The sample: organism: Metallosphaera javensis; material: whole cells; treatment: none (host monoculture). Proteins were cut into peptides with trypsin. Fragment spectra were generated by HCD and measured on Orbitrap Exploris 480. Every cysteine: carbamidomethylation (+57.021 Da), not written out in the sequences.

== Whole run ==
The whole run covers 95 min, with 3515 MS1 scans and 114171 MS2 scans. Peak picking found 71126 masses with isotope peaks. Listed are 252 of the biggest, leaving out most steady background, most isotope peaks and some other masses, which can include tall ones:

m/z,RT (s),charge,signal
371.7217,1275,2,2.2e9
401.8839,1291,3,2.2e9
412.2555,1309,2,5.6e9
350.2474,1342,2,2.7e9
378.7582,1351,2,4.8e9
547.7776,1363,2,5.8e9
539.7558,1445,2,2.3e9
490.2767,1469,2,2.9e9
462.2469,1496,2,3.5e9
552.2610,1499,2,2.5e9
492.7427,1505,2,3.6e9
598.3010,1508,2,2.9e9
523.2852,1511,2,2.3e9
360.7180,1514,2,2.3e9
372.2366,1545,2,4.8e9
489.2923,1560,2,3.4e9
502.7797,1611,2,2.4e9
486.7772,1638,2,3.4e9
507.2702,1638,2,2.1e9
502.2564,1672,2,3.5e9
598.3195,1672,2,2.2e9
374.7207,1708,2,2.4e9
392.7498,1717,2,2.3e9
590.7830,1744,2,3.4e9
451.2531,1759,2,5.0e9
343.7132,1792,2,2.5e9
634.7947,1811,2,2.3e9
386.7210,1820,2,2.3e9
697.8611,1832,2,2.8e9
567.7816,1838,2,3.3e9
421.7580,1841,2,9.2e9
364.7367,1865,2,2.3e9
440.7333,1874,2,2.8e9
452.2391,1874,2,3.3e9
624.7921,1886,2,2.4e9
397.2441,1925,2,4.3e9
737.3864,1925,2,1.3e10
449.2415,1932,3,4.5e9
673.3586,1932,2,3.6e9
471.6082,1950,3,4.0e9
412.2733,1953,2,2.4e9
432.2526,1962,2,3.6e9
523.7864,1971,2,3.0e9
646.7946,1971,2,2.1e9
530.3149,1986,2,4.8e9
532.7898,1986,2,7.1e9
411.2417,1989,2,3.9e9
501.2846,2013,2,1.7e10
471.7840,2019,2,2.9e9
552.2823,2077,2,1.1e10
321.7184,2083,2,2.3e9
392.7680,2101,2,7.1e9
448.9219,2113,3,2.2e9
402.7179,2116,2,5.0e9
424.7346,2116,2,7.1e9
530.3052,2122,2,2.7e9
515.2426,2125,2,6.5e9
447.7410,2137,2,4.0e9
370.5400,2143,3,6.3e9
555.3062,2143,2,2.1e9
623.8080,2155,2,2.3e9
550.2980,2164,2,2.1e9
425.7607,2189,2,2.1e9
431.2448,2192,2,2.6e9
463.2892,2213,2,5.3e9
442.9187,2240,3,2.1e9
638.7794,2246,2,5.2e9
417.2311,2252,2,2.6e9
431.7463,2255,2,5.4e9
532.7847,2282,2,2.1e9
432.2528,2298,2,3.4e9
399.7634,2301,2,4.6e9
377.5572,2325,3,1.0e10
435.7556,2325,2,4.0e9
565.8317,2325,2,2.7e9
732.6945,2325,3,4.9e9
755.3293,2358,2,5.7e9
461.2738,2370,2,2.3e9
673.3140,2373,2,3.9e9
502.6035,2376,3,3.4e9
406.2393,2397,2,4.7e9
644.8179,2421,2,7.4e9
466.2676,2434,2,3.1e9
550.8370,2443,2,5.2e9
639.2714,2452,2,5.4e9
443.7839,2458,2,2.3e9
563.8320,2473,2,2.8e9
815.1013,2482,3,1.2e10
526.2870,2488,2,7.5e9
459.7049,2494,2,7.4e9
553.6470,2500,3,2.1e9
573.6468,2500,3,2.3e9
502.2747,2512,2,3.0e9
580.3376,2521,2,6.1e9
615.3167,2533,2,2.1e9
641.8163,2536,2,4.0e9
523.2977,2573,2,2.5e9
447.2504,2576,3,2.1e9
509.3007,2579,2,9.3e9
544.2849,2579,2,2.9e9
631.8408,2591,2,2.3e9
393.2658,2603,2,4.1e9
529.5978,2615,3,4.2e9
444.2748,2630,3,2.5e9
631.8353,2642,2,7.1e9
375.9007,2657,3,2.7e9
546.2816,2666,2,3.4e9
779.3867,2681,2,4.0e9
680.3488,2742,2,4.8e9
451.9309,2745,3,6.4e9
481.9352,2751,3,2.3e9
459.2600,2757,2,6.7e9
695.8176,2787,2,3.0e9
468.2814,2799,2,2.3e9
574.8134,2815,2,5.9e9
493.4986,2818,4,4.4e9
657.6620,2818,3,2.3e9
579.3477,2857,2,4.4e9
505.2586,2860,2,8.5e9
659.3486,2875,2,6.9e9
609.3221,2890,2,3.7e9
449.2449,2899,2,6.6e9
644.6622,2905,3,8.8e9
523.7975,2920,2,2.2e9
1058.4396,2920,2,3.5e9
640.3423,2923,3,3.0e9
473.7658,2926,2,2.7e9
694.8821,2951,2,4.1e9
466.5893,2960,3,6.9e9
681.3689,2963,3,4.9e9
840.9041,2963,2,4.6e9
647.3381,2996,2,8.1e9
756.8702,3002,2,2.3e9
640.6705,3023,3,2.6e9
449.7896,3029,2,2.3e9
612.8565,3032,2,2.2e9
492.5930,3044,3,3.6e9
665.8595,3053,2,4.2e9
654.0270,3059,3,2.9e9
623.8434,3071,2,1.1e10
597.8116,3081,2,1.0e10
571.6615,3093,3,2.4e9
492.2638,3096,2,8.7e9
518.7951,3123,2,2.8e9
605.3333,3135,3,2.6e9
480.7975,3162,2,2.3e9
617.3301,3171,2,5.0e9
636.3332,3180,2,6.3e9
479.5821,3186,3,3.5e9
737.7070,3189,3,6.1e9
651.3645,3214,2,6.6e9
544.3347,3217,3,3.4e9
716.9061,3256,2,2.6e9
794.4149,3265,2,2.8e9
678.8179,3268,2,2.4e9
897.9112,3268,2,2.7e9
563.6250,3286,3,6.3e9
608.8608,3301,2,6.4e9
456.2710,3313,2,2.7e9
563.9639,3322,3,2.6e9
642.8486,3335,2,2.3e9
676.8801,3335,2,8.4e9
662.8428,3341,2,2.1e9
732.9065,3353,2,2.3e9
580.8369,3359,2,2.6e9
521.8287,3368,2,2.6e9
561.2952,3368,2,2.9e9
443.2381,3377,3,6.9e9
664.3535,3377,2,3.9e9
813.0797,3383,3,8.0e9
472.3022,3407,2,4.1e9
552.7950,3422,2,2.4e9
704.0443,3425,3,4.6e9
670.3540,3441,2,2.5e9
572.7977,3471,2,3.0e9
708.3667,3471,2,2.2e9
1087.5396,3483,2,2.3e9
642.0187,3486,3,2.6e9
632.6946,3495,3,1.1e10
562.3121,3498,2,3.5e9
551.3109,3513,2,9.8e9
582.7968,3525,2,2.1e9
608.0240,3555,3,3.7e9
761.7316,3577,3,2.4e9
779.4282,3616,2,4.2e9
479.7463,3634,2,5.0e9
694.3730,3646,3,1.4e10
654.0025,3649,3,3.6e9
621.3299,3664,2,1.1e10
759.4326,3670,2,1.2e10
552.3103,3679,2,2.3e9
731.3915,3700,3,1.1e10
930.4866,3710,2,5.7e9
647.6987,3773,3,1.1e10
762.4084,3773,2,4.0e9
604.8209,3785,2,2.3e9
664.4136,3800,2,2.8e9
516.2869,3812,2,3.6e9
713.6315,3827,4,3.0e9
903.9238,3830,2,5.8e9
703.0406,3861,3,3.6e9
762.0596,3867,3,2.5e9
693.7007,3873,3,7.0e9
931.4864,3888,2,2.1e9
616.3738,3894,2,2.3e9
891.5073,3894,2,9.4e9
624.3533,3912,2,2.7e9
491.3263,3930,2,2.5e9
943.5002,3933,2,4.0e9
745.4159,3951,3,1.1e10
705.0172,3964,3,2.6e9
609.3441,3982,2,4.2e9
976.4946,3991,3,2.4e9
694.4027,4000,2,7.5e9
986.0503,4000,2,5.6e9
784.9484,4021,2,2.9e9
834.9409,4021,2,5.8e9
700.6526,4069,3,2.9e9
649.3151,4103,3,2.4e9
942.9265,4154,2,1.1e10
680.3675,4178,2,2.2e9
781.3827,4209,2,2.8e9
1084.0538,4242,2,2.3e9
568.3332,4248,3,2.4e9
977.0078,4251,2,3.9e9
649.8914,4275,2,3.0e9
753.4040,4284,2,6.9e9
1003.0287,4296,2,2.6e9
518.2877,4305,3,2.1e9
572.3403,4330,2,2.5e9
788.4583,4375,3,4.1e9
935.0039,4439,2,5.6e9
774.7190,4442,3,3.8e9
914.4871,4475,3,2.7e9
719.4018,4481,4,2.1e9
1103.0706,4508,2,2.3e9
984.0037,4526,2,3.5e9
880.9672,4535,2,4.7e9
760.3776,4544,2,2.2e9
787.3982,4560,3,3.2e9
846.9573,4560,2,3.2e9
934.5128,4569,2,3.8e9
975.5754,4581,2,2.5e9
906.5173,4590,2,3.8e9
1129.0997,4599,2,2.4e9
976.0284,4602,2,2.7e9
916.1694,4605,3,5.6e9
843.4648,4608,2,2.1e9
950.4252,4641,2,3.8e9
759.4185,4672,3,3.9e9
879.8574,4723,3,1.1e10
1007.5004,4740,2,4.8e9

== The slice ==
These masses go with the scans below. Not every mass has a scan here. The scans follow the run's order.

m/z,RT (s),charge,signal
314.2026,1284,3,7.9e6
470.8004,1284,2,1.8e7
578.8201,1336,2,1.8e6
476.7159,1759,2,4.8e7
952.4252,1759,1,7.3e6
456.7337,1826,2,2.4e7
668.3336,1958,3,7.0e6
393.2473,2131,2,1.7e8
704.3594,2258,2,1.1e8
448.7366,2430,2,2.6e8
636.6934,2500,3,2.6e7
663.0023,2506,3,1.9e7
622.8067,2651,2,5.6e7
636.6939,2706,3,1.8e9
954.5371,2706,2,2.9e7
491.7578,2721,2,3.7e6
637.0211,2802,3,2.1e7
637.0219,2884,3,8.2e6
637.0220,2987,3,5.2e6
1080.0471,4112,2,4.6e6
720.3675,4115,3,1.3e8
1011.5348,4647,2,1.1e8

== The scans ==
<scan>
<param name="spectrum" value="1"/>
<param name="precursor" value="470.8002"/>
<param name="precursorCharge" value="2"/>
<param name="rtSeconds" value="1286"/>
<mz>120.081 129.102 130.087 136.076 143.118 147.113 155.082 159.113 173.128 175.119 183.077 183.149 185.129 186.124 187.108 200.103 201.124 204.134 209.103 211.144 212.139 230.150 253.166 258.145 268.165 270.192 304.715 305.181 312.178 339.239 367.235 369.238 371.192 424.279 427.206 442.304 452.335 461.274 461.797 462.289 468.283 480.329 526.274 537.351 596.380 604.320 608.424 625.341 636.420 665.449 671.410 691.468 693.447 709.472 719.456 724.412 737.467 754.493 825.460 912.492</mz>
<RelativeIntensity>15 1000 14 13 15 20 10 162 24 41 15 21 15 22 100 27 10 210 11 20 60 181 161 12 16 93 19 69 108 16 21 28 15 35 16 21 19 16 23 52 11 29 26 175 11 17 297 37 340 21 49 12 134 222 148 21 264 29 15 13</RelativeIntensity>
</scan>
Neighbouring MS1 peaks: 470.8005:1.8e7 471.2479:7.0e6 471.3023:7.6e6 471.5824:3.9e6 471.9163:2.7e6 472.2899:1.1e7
Assigned peaks:
- 204.134: y2 +KG
- 305.181: y3 +T
- 461.274: y5 +GV
- 671.410: y7 +PI
- 270.192: b2 +LR
- 480.329: b4 +PI
- 537.351: b5 +G
- 636.420: b6 +V
- 737.467: b7 +T
- 369.238: b7²⁺
- 186.124: y2-H2O
- 187.108: y2-NH3
- 253.166: b2-NH3
- 719.456: b7-H2O
- 424.279: b8-H2O²⁺
- 452.335: a4
- 608.424: a6
- 709.472: a7
- 461.797: parent-H2O²⁺
- 462.289: parent-NH3²⁺
- 258.145: int. GVT
- 268.165: int. PIG
- 367.235: int. PIGV
- 468.283: int. PIGVT
- 596.380: int. PIGVTK
Leading candidate: LRPIGVTKG
Assignment confidence: 99%

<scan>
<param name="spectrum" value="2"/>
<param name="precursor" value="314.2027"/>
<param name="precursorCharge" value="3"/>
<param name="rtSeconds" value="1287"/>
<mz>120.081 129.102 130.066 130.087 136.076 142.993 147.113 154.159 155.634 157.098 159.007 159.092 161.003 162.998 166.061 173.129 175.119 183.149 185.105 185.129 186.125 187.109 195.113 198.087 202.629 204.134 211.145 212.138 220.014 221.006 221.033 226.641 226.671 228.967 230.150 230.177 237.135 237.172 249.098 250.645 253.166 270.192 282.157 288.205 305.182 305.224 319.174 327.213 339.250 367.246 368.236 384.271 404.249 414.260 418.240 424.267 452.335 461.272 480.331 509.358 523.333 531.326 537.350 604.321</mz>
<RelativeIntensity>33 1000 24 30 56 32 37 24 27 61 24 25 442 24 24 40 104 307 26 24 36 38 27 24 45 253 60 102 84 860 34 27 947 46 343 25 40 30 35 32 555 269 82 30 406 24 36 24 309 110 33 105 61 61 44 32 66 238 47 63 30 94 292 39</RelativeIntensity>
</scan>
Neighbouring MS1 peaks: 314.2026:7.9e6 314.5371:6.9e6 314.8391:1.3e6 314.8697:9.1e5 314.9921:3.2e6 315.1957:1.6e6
Same neutral mass as scan 1, in a different charge state and at about the same time. The peaks in common include that scan's b2, b4, b5, y2, y3 and y5.
Assigned peaks:
- 204.134: y2 +KG
- 305.182: y3 +T
- 404.249: y4 +V
- 202.629: y4²⁺
- 461.272: y5 +G
- 414.260: y8²⁺ +RPI
- 270.192: b2 +LR
- 367.246: b3 +P
- 480.331: b4 +I
- 537.350: b5 +G
- 186.125: y2-H2O
- 187.109: y2-NH3
- 253.166: b2-NH3
- 175.119: b3-H2O²⁺
- 339.250: a3
- 452.335: a4
- 509.358: a5
- 424.267: int. RPIG
Leading candidate: LRPIGVTKG
Assignment confidence: 99%

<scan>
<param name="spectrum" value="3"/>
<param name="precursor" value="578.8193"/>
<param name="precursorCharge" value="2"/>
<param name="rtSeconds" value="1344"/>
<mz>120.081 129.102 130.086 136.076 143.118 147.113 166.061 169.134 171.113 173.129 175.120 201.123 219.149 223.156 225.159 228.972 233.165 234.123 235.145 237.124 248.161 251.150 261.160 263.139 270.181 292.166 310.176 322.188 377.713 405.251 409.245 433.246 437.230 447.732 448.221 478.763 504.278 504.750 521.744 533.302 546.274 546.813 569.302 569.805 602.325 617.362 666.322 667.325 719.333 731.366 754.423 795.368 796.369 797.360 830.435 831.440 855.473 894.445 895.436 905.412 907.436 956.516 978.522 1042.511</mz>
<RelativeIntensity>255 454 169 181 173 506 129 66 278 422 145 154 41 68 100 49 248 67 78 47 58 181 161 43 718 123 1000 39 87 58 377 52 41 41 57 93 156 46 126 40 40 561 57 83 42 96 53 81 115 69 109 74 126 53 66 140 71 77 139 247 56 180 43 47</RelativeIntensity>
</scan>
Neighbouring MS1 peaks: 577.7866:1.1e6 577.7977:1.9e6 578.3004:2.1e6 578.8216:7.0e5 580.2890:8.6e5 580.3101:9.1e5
Assigned peaks:
- 147.113: y1 +K
- 248.161: y2 +T
- 504.278: y5 +GAQ
- 617.362: y6 +I
- 754.423: y7 +H
- 377.713: y7²⁺
- 855.473: y8 +T
- 956.516: y9 +T
- 478.763: y9²⁺
- 201.123: b2 +TV
- 129.102: y1-H2O
- 130.086: y1-NH3
- 173.129: a2
Leading candidate: TVTTHIGAQTK
Assignment confidence: 99%

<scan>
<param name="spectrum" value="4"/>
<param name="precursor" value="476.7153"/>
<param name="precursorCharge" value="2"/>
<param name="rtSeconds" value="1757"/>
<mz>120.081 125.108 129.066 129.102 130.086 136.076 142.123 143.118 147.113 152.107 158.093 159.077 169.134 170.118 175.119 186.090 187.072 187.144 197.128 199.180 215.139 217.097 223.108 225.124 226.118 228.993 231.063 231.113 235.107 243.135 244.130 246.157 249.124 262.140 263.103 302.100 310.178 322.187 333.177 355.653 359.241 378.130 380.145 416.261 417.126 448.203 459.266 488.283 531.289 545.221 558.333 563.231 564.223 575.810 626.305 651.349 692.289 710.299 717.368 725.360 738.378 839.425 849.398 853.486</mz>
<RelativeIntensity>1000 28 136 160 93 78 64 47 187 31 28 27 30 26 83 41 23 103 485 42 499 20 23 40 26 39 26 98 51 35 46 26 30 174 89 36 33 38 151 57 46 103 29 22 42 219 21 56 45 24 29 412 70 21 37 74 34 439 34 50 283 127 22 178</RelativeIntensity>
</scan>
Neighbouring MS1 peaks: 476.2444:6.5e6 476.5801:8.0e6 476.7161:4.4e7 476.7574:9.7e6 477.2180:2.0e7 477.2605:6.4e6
Assigned peaks:
- 147.113: y1 +K
- 262.140: y2 +D
- 333.177: y3 +A
- 448.203: y4 +D
- 563.231: y5 +D
- 710.299: y6 +F
- 355.653: y6²⁺
- 243.135: b2 +EI
- 129.102: y1-H2O
- 130.086: y1-NH3
- 244.130: y2-H2O
- 545.221: y5-H2O
- 692.289: y6-H2O
- 225.124: b2-H2O
- 215.139: a2
- 159.077: int. DA-CO
- 187.072: int. DA
- 231.063: int. DD
- 235.107: int. FD-CO
- 263.103: int. FD
- 302.100: int. DDA
- 378.130: int. FDD
- 417.126: int. DDAD
- 120.081: F immonium
Leading candidate: EIFDDADK
Assignment confidence: 98%
Another precursor seems to contribute: LTSYELAR, charge 2, m/z 476.76; its peaks: y1 175.119, y2 246.157, y3 359.241, y4 488.283, y5 651.349, y6 738.378, y7 839.425

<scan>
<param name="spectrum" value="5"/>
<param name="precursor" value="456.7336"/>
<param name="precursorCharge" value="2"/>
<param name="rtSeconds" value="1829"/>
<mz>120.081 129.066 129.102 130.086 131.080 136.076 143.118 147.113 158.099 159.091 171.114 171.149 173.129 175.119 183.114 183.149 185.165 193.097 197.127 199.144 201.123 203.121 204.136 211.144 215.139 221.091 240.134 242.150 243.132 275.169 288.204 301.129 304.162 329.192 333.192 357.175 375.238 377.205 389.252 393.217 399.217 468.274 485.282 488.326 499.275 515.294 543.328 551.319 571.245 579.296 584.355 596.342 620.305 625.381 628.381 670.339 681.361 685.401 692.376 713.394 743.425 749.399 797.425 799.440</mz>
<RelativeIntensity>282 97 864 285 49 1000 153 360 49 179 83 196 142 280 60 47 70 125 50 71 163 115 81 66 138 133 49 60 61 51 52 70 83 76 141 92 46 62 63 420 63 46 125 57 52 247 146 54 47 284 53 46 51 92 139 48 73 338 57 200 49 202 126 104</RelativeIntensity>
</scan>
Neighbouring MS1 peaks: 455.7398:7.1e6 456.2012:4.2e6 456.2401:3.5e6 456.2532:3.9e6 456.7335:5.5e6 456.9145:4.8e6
Assigned peaks:
- 175.119: y1 +R
- 288.204: y2 +L
- 375.238: y3 +S
- 579.296: y5 +GM(ox)
- 692.376: y6 +L
- 749.399: y7 +G
- 221.091: b2 +YG
- 515.294: y5-CH4SO
- 628.381: y6-CH4SO
- 685.401: y7-CH4SO
- 193.097: a2
- 136.076: Y immonium
Leading candidate: YGLGM(ox)SLR
Assignment confidence: 99%

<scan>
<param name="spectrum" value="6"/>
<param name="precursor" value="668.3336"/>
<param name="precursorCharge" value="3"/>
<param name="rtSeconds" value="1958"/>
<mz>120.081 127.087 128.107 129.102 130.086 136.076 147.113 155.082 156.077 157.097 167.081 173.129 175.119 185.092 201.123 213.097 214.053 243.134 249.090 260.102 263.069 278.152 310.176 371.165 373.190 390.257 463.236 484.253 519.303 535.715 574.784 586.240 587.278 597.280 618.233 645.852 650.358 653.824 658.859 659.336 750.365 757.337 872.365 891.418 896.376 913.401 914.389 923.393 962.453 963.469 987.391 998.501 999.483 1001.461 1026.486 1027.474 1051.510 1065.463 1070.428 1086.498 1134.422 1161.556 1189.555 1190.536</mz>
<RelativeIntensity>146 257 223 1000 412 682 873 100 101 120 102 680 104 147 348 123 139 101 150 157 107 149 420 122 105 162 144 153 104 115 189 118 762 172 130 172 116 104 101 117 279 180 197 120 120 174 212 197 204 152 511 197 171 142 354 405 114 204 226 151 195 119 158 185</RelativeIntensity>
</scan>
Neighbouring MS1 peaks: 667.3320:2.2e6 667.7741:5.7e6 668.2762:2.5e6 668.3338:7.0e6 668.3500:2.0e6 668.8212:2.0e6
Assigned peaks:
- 175.119: y1 +R
- 1065.463: y9
- 597.280: y10²⁺ +K
- 653.824: y11²⁺ +I
- 155.082: b2 +GP
- 1001.461: y9-CH4SO
- 127.087: a2
Leading candidate: GPNDTVIIKGEDTM(ox)NLNR
Assignment confidence: 90%
Another precursor seems to contribute: VTM(ox)DDFM(ox)NAMK, charge 2, m/z 667.77; its peaks: y1 147.113, b2 201.123, y2 278.152, y4 463.236, y6 757.337, y7 872.365, y8 987.391, y9 1134.422

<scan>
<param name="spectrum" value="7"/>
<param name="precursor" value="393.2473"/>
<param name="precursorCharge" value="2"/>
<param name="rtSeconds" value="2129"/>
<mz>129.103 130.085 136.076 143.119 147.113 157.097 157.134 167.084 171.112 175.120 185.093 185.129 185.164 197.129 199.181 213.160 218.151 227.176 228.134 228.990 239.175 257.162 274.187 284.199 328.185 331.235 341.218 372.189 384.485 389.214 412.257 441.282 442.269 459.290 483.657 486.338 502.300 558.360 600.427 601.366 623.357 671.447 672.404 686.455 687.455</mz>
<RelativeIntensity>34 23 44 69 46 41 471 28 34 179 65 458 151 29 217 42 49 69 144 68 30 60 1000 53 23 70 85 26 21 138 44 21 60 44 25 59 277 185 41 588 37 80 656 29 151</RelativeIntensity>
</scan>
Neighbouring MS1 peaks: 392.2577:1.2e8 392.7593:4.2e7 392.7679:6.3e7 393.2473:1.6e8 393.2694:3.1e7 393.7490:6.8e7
Assigned peaks:
- 175.120: y1 +R
- 274.187: y2 +V
- 389.214: y3 +D
- 502.300: y4 +I
- 601.366: y5 +V
- 672.404: y6 +A
- 185.129: b2 +IA
- 284.199: b3 +V
- 257.162: y2-NH3
- 372.189: y3-NH3
- 157.134: a2
- 143.119: int. AV-CO
- 171.112: int. AV
- 185.164: int. VI-CO
- 213.160: int. VI
- 328.185: int. VID
Leading candidate: IAVIDVR
Assignment confidence: 95%

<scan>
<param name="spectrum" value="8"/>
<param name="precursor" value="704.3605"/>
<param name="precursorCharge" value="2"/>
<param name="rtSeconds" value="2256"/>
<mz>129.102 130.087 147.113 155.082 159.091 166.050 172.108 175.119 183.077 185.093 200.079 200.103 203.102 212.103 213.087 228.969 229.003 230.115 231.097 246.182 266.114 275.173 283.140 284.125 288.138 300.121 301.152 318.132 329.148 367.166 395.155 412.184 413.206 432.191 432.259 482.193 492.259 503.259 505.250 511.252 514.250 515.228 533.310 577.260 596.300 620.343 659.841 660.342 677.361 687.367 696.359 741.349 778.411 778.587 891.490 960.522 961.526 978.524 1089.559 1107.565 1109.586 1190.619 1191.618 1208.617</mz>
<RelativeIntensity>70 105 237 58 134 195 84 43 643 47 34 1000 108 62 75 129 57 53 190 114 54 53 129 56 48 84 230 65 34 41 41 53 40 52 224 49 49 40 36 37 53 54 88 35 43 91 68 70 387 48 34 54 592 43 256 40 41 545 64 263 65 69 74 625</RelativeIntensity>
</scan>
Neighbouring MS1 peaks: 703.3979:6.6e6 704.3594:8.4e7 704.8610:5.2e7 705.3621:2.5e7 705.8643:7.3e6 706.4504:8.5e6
Assigned peaks:
- 147.113: y1 +K
- 246.182: y2 +V
- 432.259: y3 +W
- 533.310: y4 +T
- 620.343: y5 +S
- 677.361: y6 +G
- 778.411: y7 +T
- 891.490: y8 +L
- 978.524: y9 +S
- 1107.565: y10 +E
- 1208.617: y11 +T
- 200.103: b2 +AQ
- 301.152: b3 +T
- 129.102: y1-H2O
- 130.087: y1-NH3
- 660.342: y6-NH3
- 960.522: y9-H2O
- 1089.559: y10-H2O
- 1190.619: y11-H2O
- 596.300: y11-NH3²⁺
- 659.841: y12-H2O²⁺
- 183.077: b2-NH3
- 283.140: b3-H2O
- 284.125: b3-NH3
- 412.184: b4-H2O
- 172.108: a2
- 203.102: int. TE-CO
- 212.103: int. QT-H2O
- 213.087: int. TE-H2O
- 230.115: int. QT
- 231.097: int. TE
- 300.121: int. TES-H2O
- 318.132: int. TES
- 432.191: int. GSTW
- 159.091: W immonium
- 961.526: y9-H2O M+1
- 1191.618: y11-H2O M+1
Leading candidate: AQTESLTGSTWVK
Assignment confidence: 99%

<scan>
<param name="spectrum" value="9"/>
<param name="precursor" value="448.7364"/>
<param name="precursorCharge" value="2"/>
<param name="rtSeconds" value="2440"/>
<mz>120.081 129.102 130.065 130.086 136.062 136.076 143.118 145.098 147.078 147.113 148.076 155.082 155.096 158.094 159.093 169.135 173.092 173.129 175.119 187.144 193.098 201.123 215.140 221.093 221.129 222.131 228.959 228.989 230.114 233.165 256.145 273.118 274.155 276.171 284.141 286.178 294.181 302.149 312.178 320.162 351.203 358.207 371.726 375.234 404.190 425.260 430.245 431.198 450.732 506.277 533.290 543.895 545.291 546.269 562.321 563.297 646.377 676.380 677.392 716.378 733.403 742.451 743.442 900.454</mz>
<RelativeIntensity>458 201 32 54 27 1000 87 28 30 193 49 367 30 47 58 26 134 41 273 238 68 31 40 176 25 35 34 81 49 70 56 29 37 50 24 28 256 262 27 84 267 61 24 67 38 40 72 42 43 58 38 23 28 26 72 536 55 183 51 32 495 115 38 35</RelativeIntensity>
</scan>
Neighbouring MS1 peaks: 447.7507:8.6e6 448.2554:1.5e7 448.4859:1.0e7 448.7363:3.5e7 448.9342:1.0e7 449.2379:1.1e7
Compared with scan 5, the neutral mass is about 15.99 Da lighter. Shared peaks include that scan's b2, y1 and y3. Shifted by that mass: scan 5's y5 to 563.297, y6 to 676.380, y7 to 733.403.
Assigned peaks:
- 175.119: y1 +R
- 375.234: y3 +SL
- 506.277: y4 +M
- 563.297: y5 +G
- 676.380: y6 +L
- 733.403: y7 +G
- 221.093: b2 +YG
- 158.094: y1-NH3
- 358.207: y3-NH3
- 545.291: y5-H2O
- 546.269: y5-NH3
- 716.378: y7-NH3
- 193.098: a2
- 173.129: int. SL-CO
- 201.123: int. SL
- 136.076: Y immonium
Leading candidate: YGLGMSLR
Assignment confidence: 99%

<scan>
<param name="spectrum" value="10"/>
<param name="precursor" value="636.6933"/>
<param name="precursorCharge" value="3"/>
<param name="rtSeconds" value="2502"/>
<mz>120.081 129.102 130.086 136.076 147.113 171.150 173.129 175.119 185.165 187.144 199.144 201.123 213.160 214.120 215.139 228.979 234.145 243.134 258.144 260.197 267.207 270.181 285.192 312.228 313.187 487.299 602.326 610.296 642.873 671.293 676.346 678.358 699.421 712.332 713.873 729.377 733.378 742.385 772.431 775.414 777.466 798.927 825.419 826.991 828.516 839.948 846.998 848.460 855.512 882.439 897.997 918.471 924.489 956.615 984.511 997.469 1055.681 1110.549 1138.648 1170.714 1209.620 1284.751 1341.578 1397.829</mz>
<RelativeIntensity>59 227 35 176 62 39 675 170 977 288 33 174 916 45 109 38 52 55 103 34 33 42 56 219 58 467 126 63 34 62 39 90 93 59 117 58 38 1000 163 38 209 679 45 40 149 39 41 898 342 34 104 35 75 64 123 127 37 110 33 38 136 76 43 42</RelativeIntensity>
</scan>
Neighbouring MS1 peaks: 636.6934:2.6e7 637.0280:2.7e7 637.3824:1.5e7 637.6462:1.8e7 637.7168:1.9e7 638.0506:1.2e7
Assigned peaks:
- 175.119: y1 +R
- 487.299: y4 +QAL
- 602.326: y5 +D
- 772.431: y7 +AV
- 984.511: y9 +PD
- 678.358: y12²⁺ +TNR
- 713.873: y13²⁺ +A
- 742.385: y14²⁺ +G
- 798.927: y15²⁺ +I
- 848.460: y16²⁺ +V
- 897.997: y17²⁺ +V
- 213.160: b2 +IV
- 312.228: b3 +V
- 775.414: b15²⁺
- 733.378: y14-H2O²⁺
- 839.948: y16-NH3²⁺
- 185.165: a2
- 171.150: int. VV-CO
- 199.144: int. VV
- 270.181: int. VIG
- 313.187: int. QAL
Leading candidate: IVVIGATNRPDAVDQALR
Assignment confidence: 99%

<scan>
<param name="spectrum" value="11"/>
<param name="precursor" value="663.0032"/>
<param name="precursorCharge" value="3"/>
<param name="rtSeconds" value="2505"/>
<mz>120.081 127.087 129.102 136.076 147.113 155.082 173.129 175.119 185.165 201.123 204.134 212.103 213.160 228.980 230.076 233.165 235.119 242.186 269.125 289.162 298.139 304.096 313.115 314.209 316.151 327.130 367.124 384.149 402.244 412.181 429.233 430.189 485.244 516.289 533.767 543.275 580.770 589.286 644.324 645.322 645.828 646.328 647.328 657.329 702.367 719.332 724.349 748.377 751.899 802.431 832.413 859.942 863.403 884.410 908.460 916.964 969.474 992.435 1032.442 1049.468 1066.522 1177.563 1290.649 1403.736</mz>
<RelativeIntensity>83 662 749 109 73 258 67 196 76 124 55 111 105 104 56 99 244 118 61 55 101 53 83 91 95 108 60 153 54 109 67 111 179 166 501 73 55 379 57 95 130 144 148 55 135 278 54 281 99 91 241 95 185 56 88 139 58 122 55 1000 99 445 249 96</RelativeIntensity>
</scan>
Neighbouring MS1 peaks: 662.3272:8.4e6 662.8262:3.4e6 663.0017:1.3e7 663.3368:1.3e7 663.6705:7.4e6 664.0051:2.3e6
Against scan 6, this peptide measures about 15.99 Da lighter. Shared peaks include that scan's b2 and y1. Moved by the same mass, divided by the ion's charge: scan 6's y9 to 1049.468, y10²⁺ to 589.286, y11²⁺ to 645.828.
Assigned peaks:
- 175.119: y1 +R
- 289.162: y2 +N
- 402.244: y3 +L
- 516.289: y4 +N
- 647.328: y5 +M
- 748.377: y6 +T
- 863.403: y7 +D
- 1049.468: y9 +GE
- 1177.563: y10 +K
- 589.286: y10²⁺
- 1290.649: y11 +I
- 645.828: y11²⁺
- 1403.736: y12 +I
- 702.367: y12²⁺
- 751.899: y13²⁺ +V
- 802.431: y14²⁺ +T
- 859.942: y15²⁺ +D
- 916.964: y16²⁺ +N
- 155.082: b2 +GP
- 269.125: b3 +N
- 384.149: b4 +D
- 1032.442: y9-NH3
- 580.770: y10-NH3²⁺
- 367.124: b4-NH3
- 127.087: a2
- 657.329: parent-NH3³⁺
- 173.129: int. TV-CO
- 185.165: int. VI-CO
- 201.123: int. TV
- 212.103: int. PN
- 213.160: int. VI
- 230.076: int. ND
- 242.186: int. IK
- 298.139: int. DTV-H2O
- 314.209: int. TVI
- 316.151: int. DTV
- 327.130: int. PND
- 429.233: int. DTVI
- 646.328: y11²⁺ M+1
Leading candidate: GPNDTVIIKGEDTMNLNR
Assignment confidence: 99%

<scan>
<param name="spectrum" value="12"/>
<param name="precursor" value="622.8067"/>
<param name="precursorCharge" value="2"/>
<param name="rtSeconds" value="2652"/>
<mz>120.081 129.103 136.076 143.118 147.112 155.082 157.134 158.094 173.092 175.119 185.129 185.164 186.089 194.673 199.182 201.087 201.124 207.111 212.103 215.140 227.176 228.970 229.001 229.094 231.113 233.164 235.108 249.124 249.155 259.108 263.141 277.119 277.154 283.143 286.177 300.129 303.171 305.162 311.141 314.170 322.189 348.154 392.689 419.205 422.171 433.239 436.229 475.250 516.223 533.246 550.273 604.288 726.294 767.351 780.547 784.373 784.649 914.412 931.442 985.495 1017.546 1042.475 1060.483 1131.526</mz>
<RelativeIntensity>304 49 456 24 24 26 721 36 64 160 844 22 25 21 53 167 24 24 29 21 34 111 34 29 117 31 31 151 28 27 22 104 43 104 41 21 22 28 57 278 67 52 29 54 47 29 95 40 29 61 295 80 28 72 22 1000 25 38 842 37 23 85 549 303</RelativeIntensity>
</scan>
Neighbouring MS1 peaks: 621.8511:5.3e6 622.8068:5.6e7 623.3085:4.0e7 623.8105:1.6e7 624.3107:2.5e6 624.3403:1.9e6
Assigned peaks:
- 175.119: y1 +R
- 322.189: y2 +F
- 436.229: y3 +N
- 550.273: y4 +N
- 784.373: y6 +YA
- 392.689: y6²⁺
- 931.442: y7 +F
- 1060.483: y8 +E
- 1131.526: y9 +A
- 185.129: b2 +LA
- 314.170: b3 +E
- 158.094: y1-NH3
- 305.162: y2-NH3
- 419.205: y3-NH3
- 533.246: y4-NH3
- 604.288: y5-NH3
- 767.351: y6-NH3
- 914.412: y7-NH3
- 1042.475: y8-H2O
- 157.134: a2
- 286.177: a3
- 173.092: int. AE-CO
- 201.087: int. AE
- 207.111: int. YA-CO
- 229.094: int. NN
- 235.108: int. YA
- 249.124: int. EF-CO
- 259.108: int. EF-H2O
- 277.119: int. EF
- 283.143: int. FY-CO
- 300.129: int. ANN
- 311.141: int. FY
- 348.154: int. AEF
- 120.081: F immonium
- 136.076: Y immonium
Leading candidate: LAEFYANNFR
Assignment confidence: 99%

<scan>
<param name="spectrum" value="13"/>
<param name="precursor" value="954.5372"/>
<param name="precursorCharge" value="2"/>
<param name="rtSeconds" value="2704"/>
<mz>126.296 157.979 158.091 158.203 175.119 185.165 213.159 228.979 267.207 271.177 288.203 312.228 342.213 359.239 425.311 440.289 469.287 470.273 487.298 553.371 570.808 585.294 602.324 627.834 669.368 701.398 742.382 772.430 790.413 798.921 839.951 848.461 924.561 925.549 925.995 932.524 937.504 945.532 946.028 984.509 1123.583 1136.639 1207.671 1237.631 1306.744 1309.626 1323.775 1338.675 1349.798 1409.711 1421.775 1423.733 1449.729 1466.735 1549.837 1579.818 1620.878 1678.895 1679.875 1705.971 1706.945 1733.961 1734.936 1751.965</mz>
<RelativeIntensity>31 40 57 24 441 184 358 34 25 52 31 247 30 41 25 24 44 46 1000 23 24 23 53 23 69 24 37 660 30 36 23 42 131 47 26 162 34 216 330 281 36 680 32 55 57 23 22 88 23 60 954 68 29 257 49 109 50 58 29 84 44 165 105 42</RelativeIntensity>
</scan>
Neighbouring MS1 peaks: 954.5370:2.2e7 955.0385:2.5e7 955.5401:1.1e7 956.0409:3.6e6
Same neutral mass as scan 10, at another charge, but 3 min later. The peaks in common include scan 10's y1, y4, y5, y7, y9, y14²⁺, y15²⁺ and y16²⁺.
Assigned peaks:
- 175.119: y1 +R
- 288.203: y2 +L
- 359.239: y3 +A
- 487.298: y4 +Q
- 602.324: y5 +D
- 701.398: y6 +V
- 772.430: y7 +A
- 984.509: y9 +PD
- 570.808: y10²⁺ +R
- 627.834: y11²⁺ +N
- 742.382: y14²⁺ +GAT
- 798.921: y15²⁺ +I
- 848.461: y16²⁺ +V
- 213.159: b2 +IV
- 312.228: b3 +V
- 425.311: b4 +I
- 553.371: b6 +GA
- 924.561: b9 +TNR
- 1136.639: b11 +PD
- 1207.671: b12 +A
- 1306.744: b13 +V
- 1421.775: b14 +D
- 1549.837: b15 +Q
- 1620.878: b16 +A
- 1733.961: b17 +L
- 158.091: y1-NH3
- 271.177: y2-NH3
- 342.213: y3-NH3
- 469.287: y4-H2O
- 470.273: y4-NH3
- 585.294: y5-NH3
- 1123.583: y10-NH3
- 1237.631: y11-NH3
- 1338.675: y12-NH3
- 1409.711: y13-NH3
- 1466.735: y14-NH3
- 1579.818: y15-NH3
- 790.413: y15-NH3²⁺
- 1678.895: y16-NH3
- 839.951: y16-NH3²⁺
- 185.165: a2
- 945.532: parent-H2O²⁺
- 946.028: parent-NH3²⁺
Leading candidate: IVVIGATNRPDAVDQALR
Assignment confidence: 99%

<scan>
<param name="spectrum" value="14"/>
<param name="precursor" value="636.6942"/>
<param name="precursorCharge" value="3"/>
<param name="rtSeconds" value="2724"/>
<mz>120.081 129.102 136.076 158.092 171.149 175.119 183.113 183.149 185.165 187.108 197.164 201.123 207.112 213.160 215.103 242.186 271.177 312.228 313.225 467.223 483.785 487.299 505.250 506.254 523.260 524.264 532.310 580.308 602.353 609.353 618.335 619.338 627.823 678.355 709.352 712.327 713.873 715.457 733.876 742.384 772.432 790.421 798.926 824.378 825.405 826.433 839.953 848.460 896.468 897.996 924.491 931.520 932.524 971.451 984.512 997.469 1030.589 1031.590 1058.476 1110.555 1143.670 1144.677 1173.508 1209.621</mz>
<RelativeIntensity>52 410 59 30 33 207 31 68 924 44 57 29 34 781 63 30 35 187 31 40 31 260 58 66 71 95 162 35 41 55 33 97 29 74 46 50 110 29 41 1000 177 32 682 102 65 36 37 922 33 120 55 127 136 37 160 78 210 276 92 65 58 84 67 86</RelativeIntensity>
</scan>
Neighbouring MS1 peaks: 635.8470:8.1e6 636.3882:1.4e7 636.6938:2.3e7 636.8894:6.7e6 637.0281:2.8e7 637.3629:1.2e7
The same neutral mass as scan 13, at another charge and at about the same time. Recurring here: that scan's b3, y1, y4, y7, y9, y14²⁺, y15²⁺ and y16²⁺.
Assigned peaks:
- 175.119: y1 +R
- 487.299: y4 +QAL
- 772.432: y7 +AVD
- 984.512: y9 +PD
- 678.355: y12²⁺ +TNR
- 713.873: y13²⁺ +A
- 742.384: y14²⁺ +G
- 798.926: y15²⁺ +I
- 848.460: y16²⁺ +V
- 897.996: y17²⁺ +V
- 213.160: b2 +IV
- 312.228: b3 +V
- 158.092: y1-NH3
- 271.177: y2-NH3
- 733.876: y14-NH3²⁺
- 790.421: y15-NH3²⁺
- 839.953: y16-NH3²⁺
- 185.165: a2
- 187.108: int. VD-CO
- 215.103: int. VD
Leading candidate: IVVIGATNRPDAVDQALR
Assignment confidence: 99%

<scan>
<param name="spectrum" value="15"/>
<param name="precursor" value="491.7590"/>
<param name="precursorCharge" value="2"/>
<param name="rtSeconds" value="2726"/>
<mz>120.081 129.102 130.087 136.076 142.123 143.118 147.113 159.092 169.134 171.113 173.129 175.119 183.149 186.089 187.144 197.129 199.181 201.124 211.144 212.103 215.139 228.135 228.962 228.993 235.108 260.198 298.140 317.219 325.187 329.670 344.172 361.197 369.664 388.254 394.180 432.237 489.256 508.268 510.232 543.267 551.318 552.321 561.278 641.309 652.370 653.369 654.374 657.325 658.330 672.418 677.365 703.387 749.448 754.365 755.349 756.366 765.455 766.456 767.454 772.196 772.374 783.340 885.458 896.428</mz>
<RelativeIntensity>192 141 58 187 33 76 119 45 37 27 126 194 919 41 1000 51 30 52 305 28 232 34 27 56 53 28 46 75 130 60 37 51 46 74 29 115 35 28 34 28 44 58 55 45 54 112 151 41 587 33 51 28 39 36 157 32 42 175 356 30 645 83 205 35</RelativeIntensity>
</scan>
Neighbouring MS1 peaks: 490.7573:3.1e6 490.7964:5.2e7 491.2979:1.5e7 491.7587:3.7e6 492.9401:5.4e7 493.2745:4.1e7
Assigned peaks:
- 175.119: y1 +R
- 361.197: y2 +W
- 432.237: y3 +A
- 561.278: y4 +E
- 658.330: y5 +P
- 329.670: y5²⁺
- 772.374: y6 +N
- 885.458: y7 +I
- 211.144: b2 +PI
- 325.187: b3 +N
- 344.172: y2-NH3
- 543.267: y4-H2O
- 641.309: y5-NH3
- 754.365: y6-H2O
- 755.349: y6-NH3
- 183.149: a2
- 212.103: int. NP
- 228.135: int. IN
- 298.140: int. PEA
- 159.092: W immonium
Leading candidate: PINPEAWR
Assignment confidence: 99%

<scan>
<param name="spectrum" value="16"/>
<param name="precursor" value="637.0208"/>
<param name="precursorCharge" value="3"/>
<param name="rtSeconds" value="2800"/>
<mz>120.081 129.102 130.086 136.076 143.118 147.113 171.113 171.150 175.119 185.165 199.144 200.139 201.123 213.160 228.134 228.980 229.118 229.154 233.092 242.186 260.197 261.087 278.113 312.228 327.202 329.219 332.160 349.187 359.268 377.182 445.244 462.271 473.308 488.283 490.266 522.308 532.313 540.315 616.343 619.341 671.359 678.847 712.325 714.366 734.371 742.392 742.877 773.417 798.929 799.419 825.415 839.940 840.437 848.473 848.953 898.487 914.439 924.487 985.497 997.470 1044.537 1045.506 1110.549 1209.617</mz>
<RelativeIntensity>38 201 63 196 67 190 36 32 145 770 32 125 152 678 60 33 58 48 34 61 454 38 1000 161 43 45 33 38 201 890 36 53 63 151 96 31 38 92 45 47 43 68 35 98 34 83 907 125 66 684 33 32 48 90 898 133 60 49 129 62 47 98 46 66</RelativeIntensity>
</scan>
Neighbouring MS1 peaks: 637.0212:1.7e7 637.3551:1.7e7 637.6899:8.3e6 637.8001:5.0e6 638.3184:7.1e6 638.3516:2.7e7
Against scan 14, this peptide measures about 0.98 Da heavier. Shared peaks include that scan's b2, b3 and y1. Moved by the same mass, divided by the ion's charge: that scan's y4 to 488.283, y7 to 773.417, y9 to 985.497, y12²⁺ to 678.847, y13²⁺ to 714.366.
Assigned peaks:
- 175.119: y1 +R
- 488.283: y4 +Q(deam)AL
- 773.417: y7 +AVD
- 985.497: y9 +PD
- 678.847: y12²⁺ +TNR
- 714.366: y13²⁺ +A
- 742.877: y14²⁺ +G
- 799.419: y15²⁺ +I
- 848.953: y16²⁺ +V
- 898.487: y17²⁺ +V
- 213.160: b2 +IV
- 312.228: b3 +V
- 839.940: y16-H2O²⁺
- 840.437: y16-NH3²⁺
- 185.165: a2
- 143.118: int. IG-CO
- 171.113: int. IG
- 171.150: int. VV-CO
- 199.144: int. VV
Leading candidate: IVVIGATNRPDAVDQ(deam)ALR
Assignment confidence: 95%

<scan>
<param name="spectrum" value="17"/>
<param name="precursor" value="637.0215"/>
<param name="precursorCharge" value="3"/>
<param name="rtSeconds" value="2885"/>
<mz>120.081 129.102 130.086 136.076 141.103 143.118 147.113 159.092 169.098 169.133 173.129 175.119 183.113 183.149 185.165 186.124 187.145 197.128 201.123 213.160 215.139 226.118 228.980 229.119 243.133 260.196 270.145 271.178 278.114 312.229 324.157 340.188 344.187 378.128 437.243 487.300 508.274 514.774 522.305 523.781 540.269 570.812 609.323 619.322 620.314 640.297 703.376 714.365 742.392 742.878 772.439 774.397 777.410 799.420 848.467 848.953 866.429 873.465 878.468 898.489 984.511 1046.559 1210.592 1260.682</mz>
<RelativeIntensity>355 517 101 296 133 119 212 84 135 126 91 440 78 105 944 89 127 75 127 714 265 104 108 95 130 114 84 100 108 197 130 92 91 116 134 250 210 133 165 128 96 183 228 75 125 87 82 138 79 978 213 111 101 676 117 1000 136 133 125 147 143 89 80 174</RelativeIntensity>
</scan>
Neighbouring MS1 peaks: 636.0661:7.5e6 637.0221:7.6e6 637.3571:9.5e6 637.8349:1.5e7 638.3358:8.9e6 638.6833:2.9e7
Same precursor as scan 16. A modification may sit on another residue here, which would move the fragments between the two sites. The peaks in common include that scan's b2, b3, y1, y13²⁺, y14²⁺, y15²⁺, y16²⁺ and y17²⁺.
Assigned peaks:
- 175.119: y1 +R
- 487.300: y4 +QAL
- 772.439: y7 +AVD
- 984.511: y9 +PD
- 570.812: y10²⁺ +R
- 714.365: y13²⁺ +ATN(deam)
- 742.878: y14²⁺ +G
- 799.420: y15²⁺ +I
- 848.953: y16²⁺ +V
- 898.489: y17²⁺ +V
- 213.160: b2 +IV
- 312.229: b3 +V
- 271.178: y2-NH3
- 619.322: y11-H2O²⁺
- 703.376: b14-NH3²⁺
- 185.165: a2
Leading candidate: IVVIGATN(deam)RPDAVDQALR
Assignment confidence: 98%

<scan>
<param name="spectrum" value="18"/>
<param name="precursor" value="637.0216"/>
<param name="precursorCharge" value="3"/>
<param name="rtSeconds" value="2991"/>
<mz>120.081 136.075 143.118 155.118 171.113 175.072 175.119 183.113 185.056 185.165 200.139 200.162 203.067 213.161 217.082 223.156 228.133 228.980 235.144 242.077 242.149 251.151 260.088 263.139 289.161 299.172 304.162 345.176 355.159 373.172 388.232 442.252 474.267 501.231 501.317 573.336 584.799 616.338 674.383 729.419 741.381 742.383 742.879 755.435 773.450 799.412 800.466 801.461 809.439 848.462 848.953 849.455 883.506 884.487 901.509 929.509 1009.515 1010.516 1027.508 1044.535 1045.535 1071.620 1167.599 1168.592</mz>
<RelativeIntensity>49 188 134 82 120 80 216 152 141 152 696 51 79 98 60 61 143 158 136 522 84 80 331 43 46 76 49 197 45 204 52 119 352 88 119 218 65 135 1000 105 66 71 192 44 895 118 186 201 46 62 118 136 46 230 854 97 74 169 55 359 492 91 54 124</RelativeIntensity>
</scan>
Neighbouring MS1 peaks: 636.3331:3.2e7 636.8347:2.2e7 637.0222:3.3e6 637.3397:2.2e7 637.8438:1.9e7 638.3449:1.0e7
Assigned peaks:
- 175.119: y1 +R
- 742.879: y14²⁺
- 799.412: y15²⁺ +I
- 848.953: y16²⁺ +V
- 213.161: b2 +IV
- 185.165: a2
- 849.455: y16²⁺ M+1
Leading candidate: IVVIGATN(deam)RPDAVDQALR
Assignment confidence: 20%
Other contenders: IVVIGATNRPDAVDQ(deam)ALR (15%); another sequence or form (65%)
Positional isomers that this scan does not fully resolve.

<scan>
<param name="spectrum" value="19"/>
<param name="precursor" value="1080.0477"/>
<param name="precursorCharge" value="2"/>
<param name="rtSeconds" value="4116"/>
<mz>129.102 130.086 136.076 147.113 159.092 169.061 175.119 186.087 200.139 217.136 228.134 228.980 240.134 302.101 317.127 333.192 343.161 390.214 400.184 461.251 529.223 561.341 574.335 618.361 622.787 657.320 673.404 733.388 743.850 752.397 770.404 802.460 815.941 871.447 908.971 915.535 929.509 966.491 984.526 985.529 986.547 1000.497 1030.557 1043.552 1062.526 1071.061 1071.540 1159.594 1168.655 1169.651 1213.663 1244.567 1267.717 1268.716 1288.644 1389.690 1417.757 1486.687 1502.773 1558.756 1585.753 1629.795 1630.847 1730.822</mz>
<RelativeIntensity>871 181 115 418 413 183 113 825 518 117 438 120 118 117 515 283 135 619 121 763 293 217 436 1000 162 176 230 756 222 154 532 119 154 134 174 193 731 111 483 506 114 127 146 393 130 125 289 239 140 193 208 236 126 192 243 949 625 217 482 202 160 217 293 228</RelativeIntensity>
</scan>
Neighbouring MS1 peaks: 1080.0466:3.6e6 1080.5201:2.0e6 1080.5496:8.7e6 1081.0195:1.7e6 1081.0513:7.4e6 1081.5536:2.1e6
Assigned peaks:
- 147.113: y1 +K
- 333.192: y2 +W
- 390.214: y3 +G
- 461.251: y4 +A
- 574.335: y5 +I
- 673.404: y6 +V
- 915.535: y8 +LE
- 1030.557: y9 +D
- 1159.594: y10 +E
- 1288.644: y11 +E
- 1389.690: y12 +T
- 1502.773: y13 +I
- 815.941: y14²⁺ +K
- 908.971: y16²⁺ +GE
- 966.491: y17²⁺ +D
- 228.134: b2 +NL
- 343.161: b3 +D
- 400.184: b4 +G
- 529.223: b5 +E
- 657.320: b6 +K
- 770.404: b7 +I
- 871.447: b8 +T
- 1000.497: b9 +E
- 1244.567: b11 +ED
- 622.787: b11²⁺
- 1486.687: b13 +LE
- 743.850: b13²⁺
- 1585.753: b14 +V
- 129.102: y1-H2O
- 130.086: y1-NH3
- 752.397: b7-H2O
- 200.139: a2
- 1071.540: parent-NH3²⁺
- 302.101: int. DGE
- 159.092: W immonium
Leading candidate: NLDGEKITEEDLEVIAGWK
Assignment confidence: 99%

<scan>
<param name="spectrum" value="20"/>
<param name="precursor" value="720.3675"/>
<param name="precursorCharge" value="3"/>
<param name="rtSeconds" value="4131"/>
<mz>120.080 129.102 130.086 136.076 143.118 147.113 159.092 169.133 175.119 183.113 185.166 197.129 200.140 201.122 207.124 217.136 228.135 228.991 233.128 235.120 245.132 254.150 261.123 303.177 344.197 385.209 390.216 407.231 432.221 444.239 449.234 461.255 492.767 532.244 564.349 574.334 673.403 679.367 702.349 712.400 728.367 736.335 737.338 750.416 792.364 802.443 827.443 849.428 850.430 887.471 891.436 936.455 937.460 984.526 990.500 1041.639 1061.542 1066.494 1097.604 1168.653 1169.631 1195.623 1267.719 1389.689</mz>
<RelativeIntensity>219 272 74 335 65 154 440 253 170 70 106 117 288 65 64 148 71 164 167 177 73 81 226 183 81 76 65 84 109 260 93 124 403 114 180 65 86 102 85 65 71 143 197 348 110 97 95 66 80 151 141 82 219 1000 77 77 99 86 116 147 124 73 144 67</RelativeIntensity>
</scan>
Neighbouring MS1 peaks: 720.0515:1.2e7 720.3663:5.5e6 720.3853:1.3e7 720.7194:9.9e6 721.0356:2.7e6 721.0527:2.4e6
Same neutral mass as scan 19, in a different charge state and at about the same time. Shared peaks include scan 19's b2, y1, y3, y4, y5, y6 and y12.
Assigned peaks:
- 147.113: y1 +K
- 390.216: y3 +GW
- 461.255: y4 +A
- 574.334: y5 +I
- 673.403: y6 +V
- 802.443: y7 +E
- 1389.689: y12
- 228.135: b2 +NL
- 129.102: y1-H2O
- 130.086: y1-NH3
- 200.140: a2
- 159.092: W immonium
Leading candidate: NLDGEKITEEDLEVIAGWK
Assignment confidence: 90%

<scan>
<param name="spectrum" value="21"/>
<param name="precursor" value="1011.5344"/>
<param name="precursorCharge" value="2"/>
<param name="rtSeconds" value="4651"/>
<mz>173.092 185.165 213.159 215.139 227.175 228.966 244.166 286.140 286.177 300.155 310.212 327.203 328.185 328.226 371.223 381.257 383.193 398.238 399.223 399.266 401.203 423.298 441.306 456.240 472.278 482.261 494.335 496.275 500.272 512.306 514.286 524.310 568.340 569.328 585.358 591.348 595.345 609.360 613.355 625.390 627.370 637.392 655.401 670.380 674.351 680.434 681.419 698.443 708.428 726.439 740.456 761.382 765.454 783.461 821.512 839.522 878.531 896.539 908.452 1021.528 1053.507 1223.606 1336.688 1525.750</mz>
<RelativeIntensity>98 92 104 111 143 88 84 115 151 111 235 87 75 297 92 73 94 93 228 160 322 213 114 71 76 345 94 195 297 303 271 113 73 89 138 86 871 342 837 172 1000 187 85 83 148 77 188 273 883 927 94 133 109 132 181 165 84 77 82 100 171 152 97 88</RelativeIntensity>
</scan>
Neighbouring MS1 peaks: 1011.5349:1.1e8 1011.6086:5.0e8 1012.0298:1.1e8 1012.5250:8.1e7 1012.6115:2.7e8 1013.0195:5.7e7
Assigned peaks:
- 244.166: y2 +PK
- 674.351: y6
- 761.382: y7 +S
- 908.452: y8 +F
- 1021.528: y9 +L
- 1525.750: y13
- 213.159: b2 +LV
- 327.203: b3 +N
- 398.238: b4 +A
- 185.165: a2
Leading candidate: LVNAVDEFILFSPFGEPK
Assignment confidence: 90%

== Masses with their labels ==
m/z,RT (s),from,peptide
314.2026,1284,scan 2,LRPIGVTKG
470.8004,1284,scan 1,LRPIGVTKG
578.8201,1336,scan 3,TVTTHIGAQTK
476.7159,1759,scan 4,EIFDDADK
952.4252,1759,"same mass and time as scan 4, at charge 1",EIFDDADK
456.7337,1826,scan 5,YGLGM(ox)SLR
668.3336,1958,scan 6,GPNDTVIIKGEDTM(ox)NLNR
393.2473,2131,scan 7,IAVIDVR
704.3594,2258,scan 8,AQTESLTGSTWVK
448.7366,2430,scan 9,YGLGMSLR
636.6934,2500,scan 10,IVVIGATNRPDAVDQALR
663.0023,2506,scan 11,GPNDTVIIKGEDTMNLNR
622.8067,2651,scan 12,LAEFYANNFR
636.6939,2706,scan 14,IVVIGATNRPDAVDQALR
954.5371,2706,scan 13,IVVIGATNRPDAVDQALR
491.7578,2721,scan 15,PINPEAWR
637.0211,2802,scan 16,IVVIGATNRPDAVDQ(deam)ALR
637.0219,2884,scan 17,IVVIGATN(deam)RPDAVDQALR
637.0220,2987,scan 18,IVVIGATN(deam)RPDAVDQALR (only a guess)
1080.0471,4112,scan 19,NLDGEKITEEDLEVIAGWK
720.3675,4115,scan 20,NLDGEKITEEDLEVIAGWK
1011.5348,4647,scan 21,LVNAVDEFILFSPFGEPK